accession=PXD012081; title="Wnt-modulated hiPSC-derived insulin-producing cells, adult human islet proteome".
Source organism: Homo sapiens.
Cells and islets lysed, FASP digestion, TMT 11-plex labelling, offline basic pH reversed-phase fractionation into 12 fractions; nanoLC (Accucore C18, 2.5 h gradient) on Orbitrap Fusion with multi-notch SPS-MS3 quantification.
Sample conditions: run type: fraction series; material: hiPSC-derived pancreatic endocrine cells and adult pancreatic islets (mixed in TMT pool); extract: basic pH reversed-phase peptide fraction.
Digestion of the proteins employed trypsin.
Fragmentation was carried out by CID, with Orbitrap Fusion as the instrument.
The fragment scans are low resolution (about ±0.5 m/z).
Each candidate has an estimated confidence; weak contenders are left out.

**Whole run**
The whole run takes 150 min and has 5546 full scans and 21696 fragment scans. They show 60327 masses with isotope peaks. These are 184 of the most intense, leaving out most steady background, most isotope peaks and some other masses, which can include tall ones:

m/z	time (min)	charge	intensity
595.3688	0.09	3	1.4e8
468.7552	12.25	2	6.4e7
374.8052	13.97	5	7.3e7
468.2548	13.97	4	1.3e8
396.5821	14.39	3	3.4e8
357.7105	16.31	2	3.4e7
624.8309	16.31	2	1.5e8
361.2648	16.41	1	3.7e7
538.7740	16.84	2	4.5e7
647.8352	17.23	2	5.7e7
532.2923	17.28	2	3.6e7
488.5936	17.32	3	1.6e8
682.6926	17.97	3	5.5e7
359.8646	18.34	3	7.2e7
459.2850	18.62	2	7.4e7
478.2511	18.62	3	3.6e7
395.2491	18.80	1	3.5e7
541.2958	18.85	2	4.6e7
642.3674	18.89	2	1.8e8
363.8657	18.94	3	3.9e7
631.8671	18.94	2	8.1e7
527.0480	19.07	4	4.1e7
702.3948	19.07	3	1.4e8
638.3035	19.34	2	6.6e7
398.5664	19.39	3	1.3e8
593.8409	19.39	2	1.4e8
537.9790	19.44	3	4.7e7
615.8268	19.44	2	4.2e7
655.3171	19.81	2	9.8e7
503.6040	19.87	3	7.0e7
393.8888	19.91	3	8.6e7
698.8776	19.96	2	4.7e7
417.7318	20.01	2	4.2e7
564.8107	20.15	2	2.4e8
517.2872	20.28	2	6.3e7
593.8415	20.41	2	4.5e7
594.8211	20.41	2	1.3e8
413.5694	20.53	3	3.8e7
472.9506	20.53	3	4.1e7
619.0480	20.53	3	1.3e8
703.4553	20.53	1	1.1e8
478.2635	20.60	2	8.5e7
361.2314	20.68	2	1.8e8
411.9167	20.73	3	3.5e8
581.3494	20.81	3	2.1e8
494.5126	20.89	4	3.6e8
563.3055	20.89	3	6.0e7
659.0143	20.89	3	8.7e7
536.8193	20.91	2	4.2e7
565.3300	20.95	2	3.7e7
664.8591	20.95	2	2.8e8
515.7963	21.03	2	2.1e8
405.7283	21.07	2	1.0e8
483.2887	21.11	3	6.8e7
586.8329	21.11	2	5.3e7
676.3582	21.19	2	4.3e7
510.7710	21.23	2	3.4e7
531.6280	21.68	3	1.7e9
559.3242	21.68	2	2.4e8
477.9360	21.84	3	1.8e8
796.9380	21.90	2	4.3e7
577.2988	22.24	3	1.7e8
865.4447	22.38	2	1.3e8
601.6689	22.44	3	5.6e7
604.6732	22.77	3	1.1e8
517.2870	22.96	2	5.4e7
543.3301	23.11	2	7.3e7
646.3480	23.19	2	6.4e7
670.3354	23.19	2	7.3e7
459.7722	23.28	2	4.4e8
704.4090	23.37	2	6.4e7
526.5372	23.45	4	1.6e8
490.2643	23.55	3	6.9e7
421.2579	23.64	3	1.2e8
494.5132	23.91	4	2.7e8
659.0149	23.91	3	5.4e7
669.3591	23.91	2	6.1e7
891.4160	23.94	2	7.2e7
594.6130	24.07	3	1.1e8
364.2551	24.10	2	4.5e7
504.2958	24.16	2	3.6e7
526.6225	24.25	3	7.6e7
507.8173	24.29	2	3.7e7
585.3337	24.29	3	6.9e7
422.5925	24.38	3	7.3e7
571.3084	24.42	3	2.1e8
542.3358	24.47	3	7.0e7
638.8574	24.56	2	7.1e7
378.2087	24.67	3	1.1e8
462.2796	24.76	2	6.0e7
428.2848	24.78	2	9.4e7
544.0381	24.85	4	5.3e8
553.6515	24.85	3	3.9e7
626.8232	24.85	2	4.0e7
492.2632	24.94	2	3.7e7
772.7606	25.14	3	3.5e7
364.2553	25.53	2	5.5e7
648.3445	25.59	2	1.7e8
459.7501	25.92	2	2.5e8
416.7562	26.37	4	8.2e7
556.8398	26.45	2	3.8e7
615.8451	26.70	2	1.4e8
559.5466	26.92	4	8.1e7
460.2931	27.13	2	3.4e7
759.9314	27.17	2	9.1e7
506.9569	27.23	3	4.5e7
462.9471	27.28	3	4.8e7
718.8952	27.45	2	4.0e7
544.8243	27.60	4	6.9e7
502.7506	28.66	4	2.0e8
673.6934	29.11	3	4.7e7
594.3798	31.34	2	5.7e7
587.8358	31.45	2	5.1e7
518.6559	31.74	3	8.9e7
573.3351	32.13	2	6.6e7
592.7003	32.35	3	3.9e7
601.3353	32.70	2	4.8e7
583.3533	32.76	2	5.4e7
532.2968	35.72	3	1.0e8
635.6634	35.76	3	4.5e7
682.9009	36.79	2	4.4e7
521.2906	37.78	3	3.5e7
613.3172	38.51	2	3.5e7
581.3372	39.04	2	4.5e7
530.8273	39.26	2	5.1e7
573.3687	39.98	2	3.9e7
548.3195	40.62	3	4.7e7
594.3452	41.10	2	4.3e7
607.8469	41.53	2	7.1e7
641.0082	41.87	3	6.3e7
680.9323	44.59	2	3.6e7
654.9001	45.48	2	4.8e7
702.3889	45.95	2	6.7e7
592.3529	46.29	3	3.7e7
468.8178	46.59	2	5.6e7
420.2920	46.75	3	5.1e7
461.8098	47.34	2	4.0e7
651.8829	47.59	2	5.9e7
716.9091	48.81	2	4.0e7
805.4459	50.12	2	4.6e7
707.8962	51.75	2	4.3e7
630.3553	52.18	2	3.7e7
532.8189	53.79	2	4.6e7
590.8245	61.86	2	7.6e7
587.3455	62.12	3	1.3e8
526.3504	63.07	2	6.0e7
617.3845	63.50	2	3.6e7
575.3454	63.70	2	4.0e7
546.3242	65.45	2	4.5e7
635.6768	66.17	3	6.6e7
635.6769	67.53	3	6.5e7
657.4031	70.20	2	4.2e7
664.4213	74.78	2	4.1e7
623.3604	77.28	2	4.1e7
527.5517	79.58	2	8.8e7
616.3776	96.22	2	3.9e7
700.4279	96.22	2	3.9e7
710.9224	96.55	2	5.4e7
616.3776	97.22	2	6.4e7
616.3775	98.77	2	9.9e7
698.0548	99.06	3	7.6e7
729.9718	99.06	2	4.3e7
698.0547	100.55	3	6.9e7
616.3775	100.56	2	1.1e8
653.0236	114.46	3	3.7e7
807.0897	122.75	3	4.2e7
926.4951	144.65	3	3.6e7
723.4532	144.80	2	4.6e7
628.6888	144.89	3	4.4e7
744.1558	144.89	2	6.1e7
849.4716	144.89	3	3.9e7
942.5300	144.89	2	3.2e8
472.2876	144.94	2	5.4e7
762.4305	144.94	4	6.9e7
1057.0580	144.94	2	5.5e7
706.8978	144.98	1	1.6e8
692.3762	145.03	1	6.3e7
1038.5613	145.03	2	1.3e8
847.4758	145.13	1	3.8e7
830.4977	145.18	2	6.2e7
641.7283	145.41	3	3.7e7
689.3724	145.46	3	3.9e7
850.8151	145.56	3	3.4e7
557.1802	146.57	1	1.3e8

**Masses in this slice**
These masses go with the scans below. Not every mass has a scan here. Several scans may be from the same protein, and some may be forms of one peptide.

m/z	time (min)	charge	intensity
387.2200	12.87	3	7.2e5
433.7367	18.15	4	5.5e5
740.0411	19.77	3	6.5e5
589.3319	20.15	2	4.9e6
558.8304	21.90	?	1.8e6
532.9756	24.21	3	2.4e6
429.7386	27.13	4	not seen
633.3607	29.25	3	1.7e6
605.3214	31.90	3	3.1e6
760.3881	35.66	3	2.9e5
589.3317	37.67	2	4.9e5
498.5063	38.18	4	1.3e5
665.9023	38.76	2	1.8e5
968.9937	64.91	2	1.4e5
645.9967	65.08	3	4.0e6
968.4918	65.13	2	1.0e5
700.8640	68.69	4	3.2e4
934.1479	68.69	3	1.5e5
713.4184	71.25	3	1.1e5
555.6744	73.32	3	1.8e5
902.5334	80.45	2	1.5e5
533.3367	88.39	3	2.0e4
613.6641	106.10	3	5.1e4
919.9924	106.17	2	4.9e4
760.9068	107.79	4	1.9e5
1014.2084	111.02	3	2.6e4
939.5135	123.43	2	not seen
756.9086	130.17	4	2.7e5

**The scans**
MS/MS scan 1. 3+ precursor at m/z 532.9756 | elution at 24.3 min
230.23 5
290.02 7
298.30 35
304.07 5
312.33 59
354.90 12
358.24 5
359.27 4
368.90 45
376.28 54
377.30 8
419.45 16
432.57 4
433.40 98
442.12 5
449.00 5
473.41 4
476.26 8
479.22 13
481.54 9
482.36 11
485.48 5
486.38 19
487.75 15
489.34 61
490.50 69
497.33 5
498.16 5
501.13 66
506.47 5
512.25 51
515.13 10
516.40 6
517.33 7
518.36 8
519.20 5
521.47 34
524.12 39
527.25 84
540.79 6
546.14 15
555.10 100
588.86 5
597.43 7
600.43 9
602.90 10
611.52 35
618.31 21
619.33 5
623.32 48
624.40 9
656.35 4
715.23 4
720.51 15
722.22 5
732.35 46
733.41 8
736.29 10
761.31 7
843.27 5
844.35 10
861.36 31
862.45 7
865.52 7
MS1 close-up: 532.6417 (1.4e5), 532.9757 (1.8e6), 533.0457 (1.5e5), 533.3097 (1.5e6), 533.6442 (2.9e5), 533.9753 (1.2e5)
Assigned peaks: y1 (376.28), y2 (489.34), y3 (618.31), y4 (732.35), y5 (861.36), y6^2+ (487.75), b2 (486.38), b3 (623.32), b3^2+ (312.33), b4 (736.29), b4^2+ (368.90), b5 (865.52), b5^2+ (433.40), b6^2+ (490.50), b7^2+ (555.10), b8^2+ (611.52), y3-H2O (600.43), parent-H2O^3+ (527.25), y1 isotope (377.30), y3 isotope (619.33), b3 isotope (624.40), y4 isotope (733.41), y5 isotope (862.45)
Candidate: (+229.16)-QQHLENELK(+229.16)
Estimated confidence: very high
Source protein: Utrophin (UTRN, P46939)

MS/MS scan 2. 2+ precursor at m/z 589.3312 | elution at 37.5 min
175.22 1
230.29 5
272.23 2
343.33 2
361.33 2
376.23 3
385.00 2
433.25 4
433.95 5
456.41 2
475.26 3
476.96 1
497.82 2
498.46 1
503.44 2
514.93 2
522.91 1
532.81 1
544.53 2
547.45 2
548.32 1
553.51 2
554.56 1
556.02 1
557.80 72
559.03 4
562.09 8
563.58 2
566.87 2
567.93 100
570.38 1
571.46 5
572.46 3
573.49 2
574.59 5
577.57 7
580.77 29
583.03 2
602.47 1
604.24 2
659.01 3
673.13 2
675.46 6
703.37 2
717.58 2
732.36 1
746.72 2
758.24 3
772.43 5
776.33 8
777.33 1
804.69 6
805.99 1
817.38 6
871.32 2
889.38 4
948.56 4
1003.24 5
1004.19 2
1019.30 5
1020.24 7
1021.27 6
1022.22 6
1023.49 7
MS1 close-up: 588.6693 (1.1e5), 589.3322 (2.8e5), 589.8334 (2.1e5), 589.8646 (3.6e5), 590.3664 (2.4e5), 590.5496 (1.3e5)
Assigned peaks: y6 (703.37), y7 (817.38), b1 (361.33), b2 (475.26), b3 (562.09), b4 (675.46), b5 (776.33), b6 (889.38), b5-H2O (758.24), b5 isotope (777.33)
Candidate: (+229.16)-MNSLTLNR
Estimated confidence: very high
Source protein: Conserved oligomeric Golgi complex subunit 8 (COG8, Q96MW5)

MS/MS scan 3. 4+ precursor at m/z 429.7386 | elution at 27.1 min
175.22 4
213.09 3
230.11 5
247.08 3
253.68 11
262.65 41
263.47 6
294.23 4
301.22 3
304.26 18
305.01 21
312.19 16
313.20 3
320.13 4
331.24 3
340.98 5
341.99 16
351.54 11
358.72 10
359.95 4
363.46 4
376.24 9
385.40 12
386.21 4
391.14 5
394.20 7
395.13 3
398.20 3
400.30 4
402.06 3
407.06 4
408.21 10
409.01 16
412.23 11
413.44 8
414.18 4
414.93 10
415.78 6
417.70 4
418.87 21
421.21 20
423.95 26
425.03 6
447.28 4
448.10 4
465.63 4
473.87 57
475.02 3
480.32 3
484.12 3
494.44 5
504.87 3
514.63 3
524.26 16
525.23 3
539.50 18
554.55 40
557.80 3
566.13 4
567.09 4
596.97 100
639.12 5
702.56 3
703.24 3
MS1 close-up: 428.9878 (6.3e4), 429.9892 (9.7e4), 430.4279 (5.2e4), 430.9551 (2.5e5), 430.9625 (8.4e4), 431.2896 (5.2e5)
Assigned peaks: y1 (175.22), y2 (312.19), y4 (524.26), y4^2+ (262.65), b4^2+ (473.87), b5^2+ (539.50), b6^2+ (596.97), y4 isotope (525.23)
Candidate: (+229.16)-K(+229.16)PYVMDPDHR
Estimated confidence: very high
Source protein: AP-3 complex subunit beta-2 (AP3B2, Q13367)

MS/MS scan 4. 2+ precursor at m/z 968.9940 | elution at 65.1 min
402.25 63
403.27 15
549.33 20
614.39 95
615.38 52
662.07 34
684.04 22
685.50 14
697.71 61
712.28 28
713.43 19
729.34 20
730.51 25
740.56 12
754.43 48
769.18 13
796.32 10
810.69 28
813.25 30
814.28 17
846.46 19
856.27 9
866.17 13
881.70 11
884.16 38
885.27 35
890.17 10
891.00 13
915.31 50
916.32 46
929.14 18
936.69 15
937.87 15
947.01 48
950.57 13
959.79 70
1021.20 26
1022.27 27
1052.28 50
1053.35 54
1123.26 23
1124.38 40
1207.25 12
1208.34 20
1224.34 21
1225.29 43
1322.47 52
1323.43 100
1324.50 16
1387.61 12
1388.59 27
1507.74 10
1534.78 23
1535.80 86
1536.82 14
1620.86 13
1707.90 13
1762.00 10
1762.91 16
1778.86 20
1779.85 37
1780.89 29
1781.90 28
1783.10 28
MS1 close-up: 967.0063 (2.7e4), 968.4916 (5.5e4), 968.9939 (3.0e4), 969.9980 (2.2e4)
Assigned peaks: y6 (614.39), y7 (729.34), y9 (915.31), y10 (1052.28), y11 (1123.26), y12 (1224.34), y13 (1387.61), y14 (1534.78), b2 (402.25), b3 (549.33), b4 (712.28), b5 (813.25), b6 (884.16), b7 (1021.20), b9 (1207.25), b10 (1322.47), b15 (1762.00), b6-H2O (866.17), a6 (856.27), parent-H2O^2+ (959.79), b2 isotope (403.27), b5 isotope (814.28)
Candidate: (+229.16)-GDFYTAHGEDALLAAR as its M+1 isotope
Estimated confidence: very high
Source protein: DNA mismatch repair protein Msh2 (MSH2, P43246)

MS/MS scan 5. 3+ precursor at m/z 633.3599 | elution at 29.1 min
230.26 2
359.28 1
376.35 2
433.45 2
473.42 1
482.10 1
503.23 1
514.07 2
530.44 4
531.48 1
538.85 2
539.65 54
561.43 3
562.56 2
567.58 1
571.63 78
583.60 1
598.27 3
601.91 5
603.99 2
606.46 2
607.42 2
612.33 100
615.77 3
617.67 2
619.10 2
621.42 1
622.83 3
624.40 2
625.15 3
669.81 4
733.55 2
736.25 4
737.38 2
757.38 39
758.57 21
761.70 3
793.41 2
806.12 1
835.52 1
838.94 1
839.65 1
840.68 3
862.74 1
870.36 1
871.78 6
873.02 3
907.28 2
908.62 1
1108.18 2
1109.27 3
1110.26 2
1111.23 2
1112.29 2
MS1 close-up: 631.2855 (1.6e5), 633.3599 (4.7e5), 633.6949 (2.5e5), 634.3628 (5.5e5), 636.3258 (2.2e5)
Assigned peaks: y1 (376.35), y2 (433.45), y3 (561.43), y5 (757.38), y9^2+ (761.70), b5^2+ (571.63), y5 isotope (758.57)
Candidate: (+229.16)-M(+15.99)YK(+229.16)EDPVQGK(+229.16)
Estimated confidence: high
Source protein: Chromatin remodeling regulator CECR2 (CECR2, Q9BXF3)

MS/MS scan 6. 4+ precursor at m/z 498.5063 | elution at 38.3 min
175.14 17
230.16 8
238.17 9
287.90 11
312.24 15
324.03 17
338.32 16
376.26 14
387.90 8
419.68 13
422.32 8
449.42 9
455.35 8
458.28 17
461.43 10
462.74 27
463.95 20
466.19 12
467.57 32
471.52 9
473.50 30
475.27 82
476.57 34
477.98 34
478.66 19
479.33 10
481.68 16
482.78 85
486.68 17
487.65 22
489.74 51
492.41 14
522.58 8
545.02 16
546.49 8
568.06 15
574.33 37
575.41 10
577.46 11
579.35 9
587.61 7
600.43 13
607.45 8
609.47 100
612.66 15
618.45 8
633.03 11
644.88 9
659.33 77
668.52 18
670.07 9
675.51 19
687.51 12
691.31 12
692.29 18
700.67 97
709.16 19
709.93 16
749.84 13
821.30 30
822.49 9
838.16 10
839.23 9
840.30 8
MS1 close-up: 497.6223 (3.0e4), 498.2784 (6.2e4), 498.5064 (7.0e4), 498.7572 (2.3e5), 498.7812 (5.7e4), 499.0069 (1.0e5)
Assigned peaks: y1 (175.14), y2 (312.24), y3 (475.27), y4 (574.33), y4^2+ (287.90), y5 (675.51), y5^2+ (338.32), y6^2+ (387.90), y11^2+ (687.51), y12^3+ (477.98), b4 (618.45), b7^2+ (479.33), b8^2+ (545.02), b9^2+ (609.47), b10^2+ (659.33), b11-H2O^2+ (700.67), y4 isotope (575.41)
Candidate: (+229.16)-AM(+15.99)LGTHTMEVTVYHR
Estimated confidence: moderate
Other contenders: (+229.16)-AMLGTHTM(+15.99)EVTVYHR [very low]
Positional isomers that this scan does not fully resolve.
Source protein: Melanocyte protein PMEL (PMEL, P40967)

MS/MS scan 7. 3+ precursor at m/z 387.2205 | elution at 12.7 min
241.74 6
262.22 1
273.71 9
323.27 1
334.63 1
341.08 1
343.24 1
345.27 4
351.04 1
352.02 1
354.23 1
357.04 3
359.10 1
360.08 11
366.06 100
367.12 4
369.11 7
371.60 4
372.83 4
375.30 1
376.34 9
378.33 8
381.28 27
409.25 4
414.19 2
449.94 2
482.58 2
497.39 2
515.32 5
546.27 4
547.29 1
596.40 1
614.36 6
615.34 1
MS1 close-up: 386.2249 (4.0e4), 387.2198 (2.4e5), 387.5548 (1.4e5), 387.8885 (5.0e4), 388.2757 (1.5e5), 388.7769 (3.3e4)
Assigned peaks: y4 (546.27), y4^2+ (273.71), b3 (515.32), b4 (614.36), b5^2+ (376.34), parent-H2O^3+ (381.28), y4 isotope (547.29), b4 isotope (615.34)
Candidate: (+229.16)-LATVHM(+15.99)SR
Estimated confidence: very high
Source protein: Putative lipid scramblase CLPTM1 (CLPTM1, O96005)

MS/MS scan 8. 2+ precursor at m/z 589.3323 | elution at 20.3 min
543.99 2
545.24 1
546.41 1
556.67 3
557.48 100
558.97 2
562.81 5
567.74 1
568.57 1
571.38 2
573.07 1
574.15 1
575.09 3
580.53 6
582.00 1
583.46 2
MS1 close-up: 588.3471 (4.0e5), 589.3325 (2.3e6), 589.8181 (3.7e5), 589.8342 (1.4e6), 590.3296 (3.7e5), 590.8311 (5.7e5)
Assigned peaks: parent-H2O^2+ (580.53)
Candidate: (+229.16)-M(+15.99)GQLASGIR
Estimated confidence: low
Source protein: Utrophin (UTRN, P46939), if the peptide is right

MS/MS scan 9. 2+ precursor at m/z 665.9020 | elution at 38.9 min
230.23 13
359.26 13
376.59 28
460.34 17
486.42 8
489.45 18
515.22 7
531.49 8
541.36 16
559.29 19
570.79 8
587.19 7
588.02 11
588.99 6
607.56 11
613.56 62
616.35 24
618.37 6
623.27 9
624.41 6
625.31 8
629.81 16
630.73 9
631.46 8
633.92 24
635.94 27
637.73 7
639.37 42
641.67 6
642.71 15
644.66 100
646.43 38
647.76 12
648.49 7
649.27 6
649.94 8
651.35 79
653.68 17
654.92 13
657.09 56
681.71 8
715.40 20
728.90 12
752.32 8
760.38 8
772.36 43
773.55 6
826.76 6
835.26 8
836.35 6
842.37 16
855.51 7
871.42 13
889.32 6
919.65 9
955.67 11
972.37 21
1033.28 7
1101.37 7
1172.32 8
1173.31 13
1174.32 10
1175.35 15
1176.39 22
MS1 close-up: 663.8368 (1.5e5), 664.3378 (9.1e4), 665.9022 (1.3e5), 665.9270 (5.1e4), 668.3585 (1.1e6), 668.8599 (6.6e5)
Assigned peaks: y2 (489.45), y3 (618.37), y4 (715.40), y5 (772.36), y6 (871.42), y7 (972.37), b1 (359.26), b2 (460.34), b3 (559.29), b4 (616.35), b6 (842.37), b3-H2O (541.36), a3 (531.49), b7 or y7-NH3 (955.67), parent-H2O^2+ (657.09), y5 isotope (773.55)
Candidate: (+229.16)-ETVGPELK(+229.16)
Estimated confidence: very high
Source protein: Chromatin remodeling regulator CECR2 (CECR2, Q9BXF3)

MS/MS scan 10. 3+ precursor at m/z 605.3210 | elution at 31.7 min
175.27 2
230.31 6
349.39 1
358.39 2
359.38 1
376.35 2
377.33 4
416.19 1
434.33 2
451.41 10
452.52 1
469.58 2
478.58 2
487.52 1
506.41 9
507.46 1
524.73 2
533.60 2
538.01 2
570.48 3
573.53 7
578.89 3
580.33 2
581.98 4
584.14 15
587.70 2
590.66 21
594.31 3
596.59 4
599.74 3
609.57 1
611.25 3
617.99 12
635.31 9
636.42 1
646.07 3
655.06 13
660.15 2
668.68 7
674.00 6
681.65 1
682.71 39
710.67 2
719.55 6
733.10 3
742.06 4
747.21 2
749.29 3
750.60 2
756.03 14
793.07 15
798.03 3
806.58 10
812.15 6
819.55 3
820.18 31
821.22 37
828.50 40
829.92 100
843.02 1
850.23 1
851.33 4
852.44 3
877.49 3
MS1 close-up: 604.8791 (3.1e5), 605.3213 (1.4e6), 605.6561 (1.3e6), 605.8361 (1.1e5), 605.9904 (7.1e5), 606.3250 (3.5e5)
Assigned peaks: y3 (451.41), y6^2+ (533.60), y7^2+ (590.66), y8^2+ (655.06), y9^2+ (719.55), b1 (377.33), b2 (506.41), b3 (635.31), b5 (877.49), b6^2+ (617.99), b7^2+ (682.71), b8^2+ (756.03), b9^2+ (820.18), y3 isotope (452.52), b2 isotope (507.46), b3 isotope (636.42)
Candidate: (+229.16)-FEENQK(+229.16)EFER
Estimated confidence: very high
Source protein: Crooked neck-like protein 1 (CRNKL1, Q9BZJ0)

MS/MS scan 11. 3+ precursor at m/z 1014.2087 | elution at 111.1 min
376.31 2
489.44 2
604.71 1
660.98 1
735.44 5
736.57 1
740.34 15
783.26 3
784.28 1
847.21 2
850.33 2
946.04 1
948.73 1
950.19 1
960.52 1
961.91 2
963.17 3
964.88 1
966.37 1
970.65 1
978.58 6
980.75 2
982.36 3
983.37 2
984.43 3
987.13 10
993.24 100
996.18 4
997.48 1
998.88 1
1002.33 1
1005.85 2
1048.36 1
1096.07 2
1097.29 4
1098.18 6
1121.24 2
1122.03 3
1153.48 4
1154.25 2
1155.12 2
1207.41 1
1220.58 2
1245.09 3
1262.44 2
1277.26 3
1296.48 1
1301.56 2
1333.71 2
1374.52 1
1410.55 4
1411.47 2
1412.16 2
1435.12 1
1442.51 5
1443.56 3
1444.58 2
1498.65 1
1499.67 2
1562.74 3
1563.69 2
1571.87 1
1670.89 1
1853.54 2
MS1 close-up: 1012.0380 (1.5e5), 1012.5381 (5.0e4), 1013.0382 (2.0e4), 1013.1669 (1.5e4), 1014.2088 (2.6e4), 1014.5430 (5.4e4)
Assigned peaks: y4 (735.44), y9^2+ (740.34), y14^2+ (984.43), y18^2+ (1220.58), b5 (847.21), b12 (1562.74), b17^2+ (1153.48), y4 isotope (736.57), b12 isotope (1563.69)
Candidate: (+229.16)-SHM(+15.99)MDVQGSTQDSAIK(+229.16)DFVLK(+229.16)
Estimated confidence: moderate
Other contenders: (+229.16)-SHMM(+15.99)DVQGSTQDSAIK(+229.16)DFVLK(+229.16) [very low]
Positional isomers that this scan does not fully resolve.
Source protein: Protein disulfide-isomerase A4 (PDIA4, P13667)

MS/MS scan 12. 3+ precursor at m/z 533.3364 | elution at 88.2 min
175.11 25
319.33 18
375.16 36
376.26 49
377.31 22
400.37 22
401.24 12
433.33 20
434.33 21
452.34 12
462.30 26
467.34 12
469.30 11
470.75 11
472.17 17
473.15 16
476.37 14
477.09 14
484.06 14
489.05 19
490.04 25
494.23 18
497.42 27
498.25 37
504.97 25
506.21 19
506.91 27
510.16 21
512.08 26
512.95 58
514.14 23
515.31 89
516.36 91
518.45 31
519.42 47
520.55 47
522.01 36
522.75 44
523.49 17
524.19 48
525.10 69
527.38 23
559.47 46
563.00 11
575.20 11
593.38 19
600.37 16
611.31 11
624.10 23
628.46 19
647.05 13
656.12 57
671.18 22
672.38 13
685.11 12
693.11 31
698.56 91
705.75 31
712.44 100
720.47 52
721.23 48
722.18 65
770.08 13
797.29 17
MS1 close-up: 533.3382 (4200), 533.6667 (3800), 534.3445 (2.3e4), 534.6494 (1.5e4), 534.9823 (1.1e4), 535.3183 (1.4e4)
Assigned peaks: y1 (175.11), y3 (375.16), y4 (462.30), y5 (559.47), y12^2+ (628.46), b4 (600.37), b11^2+ (656.12), b12^2+ (712.44), b2 or y11^3+ (400.37), parent-H2O^3+ (527.38)
Candidate: (+229.16)-LGLSAIVRPSSIR
Estimated confidence: very high
Source protein: Phosphatidate cytidylyltransferase, mitochondrial (TAMM41, Q96BW9)

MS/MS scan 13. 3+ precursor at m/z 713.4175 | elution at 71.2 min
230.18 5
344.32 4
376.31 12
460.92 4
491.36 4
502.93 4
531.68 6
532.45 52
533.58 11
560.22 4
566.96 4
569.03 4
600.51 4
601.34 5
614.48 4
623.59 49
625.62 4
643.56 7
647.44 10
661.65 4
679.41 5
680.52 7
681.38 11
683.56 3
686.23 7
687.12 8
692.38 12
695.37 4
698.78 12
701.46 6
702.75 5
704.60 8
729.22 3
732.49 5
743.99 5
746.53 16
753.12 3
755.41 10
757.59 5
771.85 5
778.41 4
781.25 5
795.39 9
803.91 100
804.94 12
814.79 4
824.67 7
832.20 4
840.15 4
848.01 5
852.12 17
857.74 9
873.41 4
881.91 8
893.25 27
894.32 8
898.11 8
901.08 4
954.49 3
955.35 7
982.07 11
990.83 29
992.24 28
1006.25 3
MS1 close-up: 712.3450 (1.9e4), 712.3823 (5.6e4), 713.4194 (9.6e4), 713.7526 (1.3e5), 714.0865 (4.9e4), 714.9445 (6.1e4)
Assigned peaks: y1 (376.31), y3 (532.45), y4 (647.44), y6^2+ (566.96), y7^2+ (623.59), y8^2+ (681.38), y11^2+ (824.67), y12^2+ (898.11), b1 (344.32), b2 (491.36), b4 (679.41), b5 (778.41), b6 (893.25), b9^2+ (746.53), b10^2+ (803.91), b10-H2O^2+ or b10-NH3^2+ (795.39), y3 isotope (533.58), b6 isotope (894.32)
Candidate: (+229.16)-NFSTVDIQK(+229.16)N(+0.98)GVK(+229.16)
Estimated confidence: very high
Source protein: DNA mismatch repair protein Msh2 (MSH2, P43246)

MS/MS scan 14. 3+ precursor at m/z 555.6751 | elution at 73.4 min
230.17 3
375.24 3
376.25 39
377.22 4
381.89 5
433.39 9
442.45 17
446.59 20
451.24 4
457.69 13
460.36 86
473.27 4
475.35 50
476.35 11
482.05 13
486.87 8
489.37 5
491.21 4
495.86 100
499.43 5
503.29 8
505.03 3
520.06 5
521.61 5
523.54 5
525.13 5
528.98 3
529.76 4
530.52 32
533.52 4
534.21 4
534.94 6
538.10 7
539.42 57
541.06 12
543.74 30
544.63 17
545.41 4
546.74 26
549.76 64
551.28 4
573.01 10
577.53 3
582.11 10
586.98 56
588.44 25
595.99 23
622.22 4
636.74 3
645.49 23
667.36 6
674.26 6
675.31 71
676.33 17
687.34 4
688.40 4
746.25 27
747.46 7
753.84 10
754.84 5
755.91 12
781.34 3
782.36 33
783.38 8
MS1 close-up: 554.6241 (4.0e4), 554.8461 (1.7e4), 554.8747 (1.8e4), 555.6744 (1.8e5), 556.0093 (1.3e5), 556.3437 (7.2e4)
Assigned peaks: y1 (376.25), y2 (475.35), y3 (588.44), y4 (675.31), y6^2+ (442.45), b4 (667.36), b5 (782.36), b6^2+ (460.36), b7^2+ (495.86), b8^2+ (539.42), b10^2+ (645.49), y6-H2O^2+ (433.39), b7-H2O^2+ (486.87), b8-H2O^2+ (530.52), b9-H2O^2+ (586.98), b9^2+ or y9-H2O^2+ (595.99), parent-H2O^3+ (549.76), y1 isotope (377.22), y2 isotope (476.35), y4 isotope (676.33), b5 isotope (783.38)
Candidate: (+229.16)-NLPLDHASLVK(+229.16)
Estimated confidence: very high
Source protein: Histone-lysine N-methyltransferase SETD1A (SETD1A, O15047)

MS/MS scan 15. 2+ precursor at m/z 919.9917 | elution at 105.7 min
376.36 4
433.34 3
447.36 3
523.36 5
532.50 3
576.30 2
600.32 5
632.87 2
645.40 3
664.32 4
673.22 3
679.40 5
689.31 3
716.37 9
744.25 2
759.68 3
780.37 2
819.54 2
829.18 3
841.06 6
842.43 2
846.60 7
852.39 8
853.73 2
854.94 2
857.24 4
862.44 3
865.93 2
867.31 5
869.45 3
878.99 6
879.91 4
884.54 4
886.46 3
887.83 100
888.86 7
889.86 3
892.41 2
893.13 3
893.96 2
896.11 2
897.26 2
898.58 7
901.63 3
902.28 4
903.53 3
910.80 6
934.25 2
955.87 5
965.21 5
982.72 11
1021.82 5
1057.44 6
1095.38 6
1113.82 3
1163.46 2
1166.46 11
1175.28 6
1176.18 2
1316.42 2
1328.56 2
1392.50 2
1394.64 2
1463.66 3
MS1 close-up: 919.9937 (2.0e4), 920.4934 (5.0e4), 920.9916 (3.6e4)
Assigned peaks: y1 (376.36), y2 (447.36), y3 (576.30), y4 (689.31), b4 (664.32), b11 (1463.66)
Candidate: (+229.16)-AM(+15.99)TDLQNMLEAK(+229.16)
Estimated confidence: high
Other contenders: (+229.16)-AMTDLQNM(+15.99)LEAK(+229.16) [very low]
Positional isomers that this scan does not fully resolve.
Source protein: Golgin subfamily A member 3 (GOLGA3, Q08378)

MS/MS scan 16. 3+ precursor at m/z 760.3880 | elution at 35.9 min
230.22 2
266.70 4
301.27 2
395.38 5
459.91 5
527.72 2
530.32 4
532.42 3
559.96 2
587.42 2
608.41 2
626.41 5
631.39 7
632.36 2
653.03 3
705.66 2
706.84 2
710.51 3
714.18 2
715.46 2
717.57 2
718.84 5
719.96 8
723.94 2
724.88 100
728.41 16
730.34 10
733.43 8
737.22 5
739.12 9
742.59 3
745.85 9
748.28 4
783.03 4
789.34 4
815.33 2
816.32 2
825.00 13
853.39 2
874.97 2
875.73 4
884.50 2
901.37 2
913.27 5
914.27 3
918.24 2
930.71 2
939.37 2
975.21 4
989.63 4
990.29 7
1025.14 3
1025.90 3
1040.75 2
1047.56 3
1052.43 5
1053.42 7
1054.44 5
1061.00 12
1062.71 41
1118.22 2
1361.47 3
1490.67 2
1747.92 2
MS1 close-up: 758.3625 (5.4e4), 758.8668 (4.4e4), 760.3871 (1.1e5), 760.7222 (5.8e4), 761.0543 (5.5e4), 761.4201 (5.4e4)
Assigned peaks: y2 (532.42), y2^2+ (266.70), y5 (789.34), y5^2+ (395.38), y6^2+ (459.91), y7 (1047.56), y8^2+ (559.96), y9^2+ (653.03), y12^2+ (825.00), y13^2+ (875.73), y15^2+ (990.29), b1 (301.27), b3 (530.32), b4 (631.39), b5 (728.41), b6 (815.33), b10 (1361.47), b11 (1490.67), b11^2+ (745.85), b14 (1747.92), b5-H2O (710.51), b4 isotope (632.36)
Candidate: (+229.16)-ATQTPSC(+57.02)WAEEGAEK(+229.16)R
Estimated confidence: very high
Source protein: Glucocorticoid-induced transcript 1 protein (GLCCI1, Q86VQ1)

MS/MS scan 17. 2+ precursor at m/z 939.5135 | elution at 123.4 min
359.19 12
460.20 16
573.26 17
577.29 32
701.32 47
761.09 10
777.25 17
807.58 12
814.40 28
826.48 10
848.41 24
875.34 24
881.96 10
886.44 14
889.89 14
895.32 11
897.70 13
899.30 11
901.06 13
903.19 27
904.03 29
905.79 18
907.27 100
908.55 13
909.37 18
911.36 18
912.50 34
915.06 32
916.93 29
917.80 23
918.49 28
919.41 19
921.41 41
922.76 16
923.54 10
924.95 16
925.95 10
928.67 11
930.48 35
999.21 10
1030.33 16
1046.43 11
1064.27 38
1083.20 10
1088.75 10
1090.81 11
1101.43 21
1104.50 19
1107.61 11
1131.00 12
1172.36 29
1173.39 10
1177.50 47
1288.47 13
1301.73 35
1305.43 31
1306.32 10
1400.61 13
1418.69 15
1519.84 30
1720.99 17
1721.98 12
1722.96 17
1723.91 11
Assigned peaks: y5 (577.29), y7 (777.25), y8 (848.41), y10 (1064.27), y11 (1177.50), y12 (1305.43), y13 (1418.69), y14 (1519.84), b1 (359.19), b2 (460.20), b3 (573.26), b4 (701.32), b5 (814.40), b7 (1030.33), b8 (1101.43), b10 (1301.73), b11 (1400.61), y10-H2O (1046.43), parent-H2O^2+ (930.48), y12 isotope (1306.32)
Candidate: (+229.16)-ETLQLESAAEVGFVR
Estimated confidence: very high
Source protein: DNA mismatch repair protein Msh2 (MSH2, P43246)

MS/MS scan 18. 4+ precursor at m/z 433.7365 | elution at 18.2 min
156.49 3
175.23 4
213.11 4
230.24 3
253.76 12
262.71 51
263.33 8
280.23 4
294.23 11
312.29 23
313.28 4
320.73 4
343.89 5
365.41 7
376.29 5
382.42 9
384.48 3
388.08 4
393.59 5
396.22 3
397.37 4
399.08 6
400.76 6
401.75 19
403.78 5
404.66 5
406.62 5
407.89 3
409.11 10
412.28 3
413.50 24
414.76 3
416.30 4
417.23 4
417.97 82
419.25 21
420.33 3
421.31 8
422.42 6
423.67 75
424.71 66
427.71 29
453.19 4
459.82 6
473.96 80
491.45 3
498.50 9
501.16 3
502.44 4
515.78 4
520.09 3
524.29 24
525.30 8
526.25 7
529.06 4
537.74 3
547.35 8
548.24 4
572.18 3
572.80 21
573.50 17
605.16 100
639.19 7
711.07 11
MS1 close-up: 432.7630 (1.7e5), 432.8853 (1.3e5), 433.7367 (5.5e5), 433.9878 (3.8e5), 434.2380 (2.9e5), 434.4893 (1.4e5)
Relative to scan 3, the neutral mass is about 15.99 Da heavier. Shared peaks include scan 3's b4^2+, y1, y2 and y4. Shifted by that mass, divided by the ion's charge: scan 3's b6^2+ to 605.16.
Assigned peaks: y1 (175.23), y2 (312.29), y4 (524.29), y5 (639.19), y9^2+ (573.50), b4^2+ (473.96), b6^2+ (605.16), b8^2+ (711.07), y3-H2O (409.11), y4^2+ or y6^3+ (262.71), b1^2+ or y2-H2O (294.23), y4 isotope (525.30)
Candidate: (+229.16)-K(+229.16)PYVM(+15.99)DPDHR
Estimated confidence: very high
Source protein: AP-3 complex subunit beta-2 (AP3B2, Q13367)

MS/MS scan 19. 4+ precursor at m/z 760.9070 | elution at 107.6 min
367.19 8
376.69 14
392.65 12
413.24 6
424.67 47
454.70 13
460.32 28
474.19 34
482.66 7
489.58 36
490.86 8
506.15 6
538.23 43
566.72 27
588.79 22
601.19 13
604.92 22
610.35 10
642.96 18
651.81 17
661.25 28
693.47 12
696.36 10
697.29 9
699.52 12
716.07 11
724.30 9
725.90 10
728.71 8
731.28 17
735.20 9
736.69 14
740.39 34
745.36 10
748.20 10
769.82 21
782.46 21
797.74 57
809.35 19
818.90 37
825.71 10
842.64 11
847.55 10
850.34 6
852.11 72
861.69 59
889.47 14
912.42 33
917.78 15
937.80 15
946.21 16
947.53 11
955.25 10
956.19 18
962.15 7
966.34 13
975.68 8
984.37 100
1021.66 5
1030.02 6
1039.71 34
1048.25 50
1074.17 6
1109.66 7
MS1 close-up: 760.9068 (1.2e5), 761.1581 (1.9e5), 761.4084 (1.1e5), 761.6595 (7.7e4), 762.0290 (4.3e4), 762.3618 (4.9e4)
Assigned peaks: y2 (489.58), y5 (850.34), y10^2+ (797.74), y11^2+ (861.69), y12^2+ (912.42), y14^2+ (984.37), y15^2+ (1048.25), b3 (601.19), b5 (847.55), b5^2+ (424.67), b6^2+ (474.19), b7^2+ (538.23), b11^2+ (724.30), b13^2+ (825.71), b15^2+ (917.78)
Candidate: (+229.16)-SHM(+15.99)MDVQGSTQDSAIK(+229.16)DFVLK(+229.16)
Estimated confidence: moderate
Other contenders: (+229.16)-SHMM(+15.99)DVQGSTQDSAIK(+229.16)DFVLK(+229.16) [very low]
Positional isomers that this scan does not fully resolve.
Source protein: Protein disulfide-isomerase A4 (PDIA4, P13667)

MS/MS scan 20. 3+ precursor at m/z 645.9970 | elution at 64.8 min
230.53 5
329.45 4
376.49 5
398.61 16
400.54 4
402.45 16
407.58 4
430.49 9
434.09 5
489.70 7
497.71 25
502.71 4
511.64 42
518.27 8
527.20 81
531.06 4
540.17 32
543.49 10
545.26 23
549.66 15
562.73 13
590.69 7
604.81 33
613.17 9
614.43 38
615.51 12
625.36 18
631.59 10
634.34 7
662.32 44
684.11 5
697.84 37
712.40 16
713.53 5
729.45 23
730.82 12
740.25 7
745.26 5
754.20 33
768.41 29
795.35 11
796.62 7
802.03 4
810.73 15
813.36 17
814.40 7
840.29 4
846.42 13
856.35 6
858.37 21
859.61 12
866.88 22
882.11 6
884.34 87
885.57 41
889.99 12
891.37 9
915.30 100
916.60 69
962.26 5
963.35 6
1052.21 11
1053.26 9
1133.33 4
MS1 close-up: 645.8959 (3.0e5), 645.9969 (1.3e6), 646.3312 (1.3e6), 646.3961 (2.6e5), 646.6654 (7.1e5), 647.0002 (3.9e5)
Assigned peaks: y5 (543.49), y6 (614.43), y7 (729.45), y8 (858.37), y9 (915.30), y10^2+ (527.20), y11^2+ (562.73), y12^2+ (613.17), b2 (402.45), b4 (712.40), b5 (813.36), b6 (884.34), b7^2+ (511.64), b8^2+ (540.17), b12^2+ (754.20), b13^2+ (810.73), b14^2+ (846.42), b5-H2O (795.35), y6 isotope (615.51), b4 isotope (713.53), b5 isotope (814.40)
Candidate: (+229.16)-GDFYTAHGEDALLAAR
Estimated confidence: very high
Source protein: DNA mismatch repair protein Msh2 (MSH2, P43246)

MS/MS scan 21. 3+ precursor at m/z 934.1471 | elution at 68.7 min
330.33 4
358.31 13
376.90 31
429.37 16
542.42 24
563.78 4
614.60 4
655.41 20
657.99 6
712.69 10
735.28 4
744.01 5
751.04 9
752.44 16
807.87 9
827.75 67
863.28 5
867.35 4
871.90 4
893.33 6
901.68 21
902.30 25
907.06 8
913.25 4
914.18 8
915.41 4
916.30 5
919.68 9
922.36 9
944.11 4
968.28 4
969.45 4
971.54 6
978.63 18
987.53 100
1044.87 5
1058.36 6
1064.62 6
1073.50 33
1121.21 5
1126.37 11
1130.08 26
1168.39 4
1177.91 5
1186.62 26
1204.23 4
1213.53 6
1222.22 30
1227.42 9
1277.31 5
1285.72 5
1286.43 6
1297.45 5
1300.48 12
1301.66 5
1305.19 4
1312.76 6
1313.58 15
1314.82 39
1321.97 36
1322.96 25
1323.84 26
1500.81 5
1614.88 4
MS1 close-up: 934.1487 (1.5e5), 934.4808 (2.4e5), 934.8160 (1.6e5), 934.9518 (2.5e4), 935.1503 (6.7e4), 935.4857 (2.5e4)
Assigned peaks: y4 (752.44), y4^2+ (376.90), y5 (867.35), y8 (1126.37), y8^2+ (563.78), y9 (1227.42), y9^2+ (614.60), y10 (1314.82), y10^2+ (657.99), y11 (1500.81), y11^2+ (751.04), y12 (1614.88), y12^2+ (807.87), y13^2+ (871.90), y15^2+ (944.11), y16^2+ (987.53), y18^2+ (1073.50), y19^2+ (1130.08), y21^2+ (1222.22), b1 (358.31), b2 (429.37), b3 (542.42), b4 (655.41), b5 (712.69), b6 (827.75), b8 (971.54), b12^2+ (744.01), b21^2+ (1313.58), y16-H2O^2+ (978.63), y18-H2O^2+ (1064.62), y19-H2O^2+ (1121.21), a1 (330.33), b10 or y20^2+ (1186.62)
Candidate: (+229.16)-QALLGDSGSQNWSTGTTDK(+229.16)YGR
Estimated confidence: very high
Source protein: Syntaxin-6 (STX6, O43752)

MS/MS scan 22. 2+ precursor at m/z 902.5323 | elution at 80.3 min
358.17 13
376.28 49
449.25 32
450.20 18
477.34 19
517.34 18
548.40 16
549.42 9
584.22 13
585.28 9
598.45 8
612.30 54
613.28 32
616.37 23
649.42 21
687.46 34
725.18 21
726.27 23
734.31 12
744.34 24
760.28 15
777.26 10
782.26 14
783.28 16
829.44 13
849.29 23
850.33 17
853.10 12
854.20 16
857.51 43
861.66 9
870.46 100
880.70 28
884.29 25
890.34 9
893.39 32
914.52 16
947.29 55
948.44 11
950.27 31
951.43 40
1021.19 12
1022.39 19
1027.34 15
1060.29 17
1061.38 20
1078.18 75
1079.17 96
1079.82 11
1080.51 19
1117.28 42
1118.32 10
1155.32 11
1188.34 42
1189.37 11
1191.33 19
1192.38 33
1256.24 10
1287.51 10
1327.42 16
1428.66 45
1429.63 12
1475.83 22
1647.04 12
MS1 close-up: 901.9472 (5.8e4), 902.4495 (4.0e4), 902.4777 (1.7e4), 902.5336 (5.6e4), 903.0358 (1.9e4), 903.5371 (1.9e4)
Assigned peaks: y1 (376.28), y4 (649.42), y5 (777.26), y6 (890.34), y7 (947.29), y9 (1117.28), y10 (1188.34), y11 (1287.51), y13 (1475.83), b3 (517.34), b4 (616.37), b5 (687.46), b6 (744.34), b7 (857.51), b8 (914.52), b13 (1428.66), y1-H2O (358.17), y5-NH3 (760.28), b4-H2O (598.45), b6-H2O (726.27), parent-H2O^2+ (893.39), y7 isotope (948.44), y9 isotope (1118.32), y10 isotope (1189.37), b13 isotope (1429.63)
Candidate: (+229.16)-VSTVAGIGIQGTDK(+229.16)
Estimated confidence: very high
Source protein: NHL repeat-containing protein 2 (NHLRC2, Q8NBF2)

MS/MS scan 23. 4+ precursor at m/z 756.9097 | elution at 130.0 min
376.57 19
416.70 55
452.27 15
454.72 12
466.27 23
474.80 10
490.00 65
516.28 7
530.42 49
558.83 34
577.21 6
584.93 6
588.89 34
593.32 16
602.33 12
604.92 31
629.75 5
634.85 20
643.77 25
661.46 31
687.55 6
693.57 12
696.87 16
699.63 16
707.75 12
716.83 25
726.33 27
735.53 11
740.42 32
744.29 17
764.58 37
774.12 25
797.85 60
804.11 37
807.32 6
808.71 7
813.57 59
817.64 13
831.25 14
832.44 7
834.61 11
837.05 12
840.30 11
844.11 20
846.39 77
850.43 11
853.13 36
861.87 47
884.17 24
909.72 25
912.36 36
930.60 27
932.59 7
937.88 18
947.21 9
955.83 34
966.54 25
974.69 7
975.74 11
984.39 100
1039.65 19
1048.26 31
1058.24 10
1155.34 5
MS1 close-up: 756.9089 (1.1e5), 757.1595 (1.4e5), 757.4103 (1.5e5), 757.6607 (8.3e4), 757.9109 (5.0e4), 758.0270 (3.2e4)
Assigned peaks: y1 (376.57), y3 (588.89), y8^2+ (696.87), y9^2+ (740.42), y10^2+ (797.85), y11^2+ (861.87), y12^2+ (912.36), y13^2+ (955.83), y14^2+ (984.39), y15^2+ (1048.26), y17^2+ (1155.34), b2 (454.72), b6 (930.60), b12^2+ (774.12), b13^2+ (817.64), b14^2+ (853.13), b15^2+ (909.72), b10-H2O^2+ (643.77), b11-H2O^2+ (707.75), b18^3+ or b5-H2O (813.57)
Candidate: (+229.16)-SHMMDVQGSTQDSAIK(+229.16)DFVLK(+229.16)
Estimated confidence: very high
Source protein: Protein disulfide-isomerase A4 (PDIA4, P13667)

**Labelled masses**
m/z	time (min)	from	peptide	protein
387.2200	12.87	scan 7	(+229.16)-LATVHM(+15.99)SR	CLPTM1
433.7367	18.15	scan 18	(+229.16)-K(+229.16)PYVM(+15.99)DPDHR	AP3B2
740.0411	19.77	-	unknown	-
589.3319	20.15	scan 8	(+229.16)-M(+15.99)GQLASGIR (uncertain)	UTRN, if the peptide is right
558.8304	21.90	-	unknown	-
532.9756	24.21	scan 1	(+229.16)-QQHLENELK(+229.16)	UTRN
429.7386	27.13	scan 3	(+229.16)-K(+229.16)PYVMDPDHR	AP3B2
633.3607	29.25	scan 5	(+229.16)-M(+15.99)YK(+229.16)EDPVQGK(+229.16)	CECR2
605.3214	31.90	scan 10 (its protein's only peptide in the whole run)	(+229.16)-FEENQK(+229.16)EFER	CRNKL1 (rests on one peptide)
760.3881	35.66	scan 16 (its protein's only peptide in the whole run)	(+229.16)-ATQTPSC(+57.02)WAEEGAEK(+229.16)R	GLCCI1 (rests on one peptide)
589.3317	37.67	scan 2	(+229.16)-MNSLTLNR	COG8
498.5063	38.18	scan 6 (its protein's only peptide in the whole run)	(+229.16)-AM(+15.99)LGTHTMEVTVYHR (site uncertain)	PMEL (rests on one peptide)
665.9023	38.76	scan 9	(+229.16)-ETVGPELK(+229.16)	CECR2
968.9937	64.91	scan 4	(+229.16)-GDFYTAHGEDALLAAR as its M+1 isotope	MSH2
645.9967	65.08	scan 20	(+229.16)-GDFYTAHGEDALLAAR	MSH2
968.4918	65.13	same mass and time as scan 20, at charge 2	(+229.16)-GDFYTAHGEDALLAAR	MSH2
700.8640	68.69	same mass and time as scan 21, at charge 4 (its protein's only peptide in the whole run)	(+229.16)-QALLGDSGSQNWSTGTTDK(+229.16)YGR	STX6 (rests on one peptide)
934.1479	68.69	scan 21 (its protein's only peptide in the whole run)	(+229.16)-QALLGDSGSQNWSTGTTDK(+229.16)YGR	STX6 (rests on one peptide)
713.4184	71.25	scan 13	(+229.16)-NFSTVDIQK(+229.16)N(+0.98)GVK(+229.16)	MSH2
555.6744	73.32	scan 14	(+229.16)-NLPLDHASLVK(+229.16)	SETD1A
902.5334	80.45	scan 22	(+229.16)-VSTVAGIGIQGTDK(+229.16)	NHLRC2
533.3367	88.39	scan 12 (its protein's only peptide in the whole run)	(+229.16)-LGLSAIVRPSSIR	TAMM41 (rests on one peptide)
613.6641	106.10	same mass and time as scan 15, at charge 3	(+229.16)-AM(+15.99)TDLQNMLEAK(+229.16) (site uncertain)	GOLGA3
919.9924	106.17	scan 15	(+229.16)-AM(+15.99)TDLQNMLEAK(+229.16) (site uncertain)	GOLGA3
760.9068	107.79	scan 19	(+229.16)-SHM(+15.99)MDVQGSTQDSAIK(+229.16)DFVLK(+229.16) (site uncertain)	PDIA4
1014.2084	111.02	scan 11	(+229.16)-SHM(+15.99)MDVQGSTQDSAIK(+229.16)DFVLK(+229.16) (site uncertain)	PDIA4
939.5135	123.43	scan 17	(+229.16)-ETLQLESAAEVGFVR	MSH2
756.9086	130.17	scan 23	(+229.16)-SHMMDVQGSTQDSAIK(+229.16)DFVLK(+229.16)	PDIA4

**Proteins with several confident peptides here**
- Scans 4, 13, 17 and 20: 3 peptides of DNA mismatch repair protein Msh2 (MSH2, P43246). These scans cover residues 7-21, 40-55 and 538-550 of its 934 residues.
- Scans 5 and 9: 2 peptides of Chromatin remodeling regulator CECR2 (CECR2, Q9BXF3). These scans cover residues 164-173 and 1019-1026 of its 1484 residues.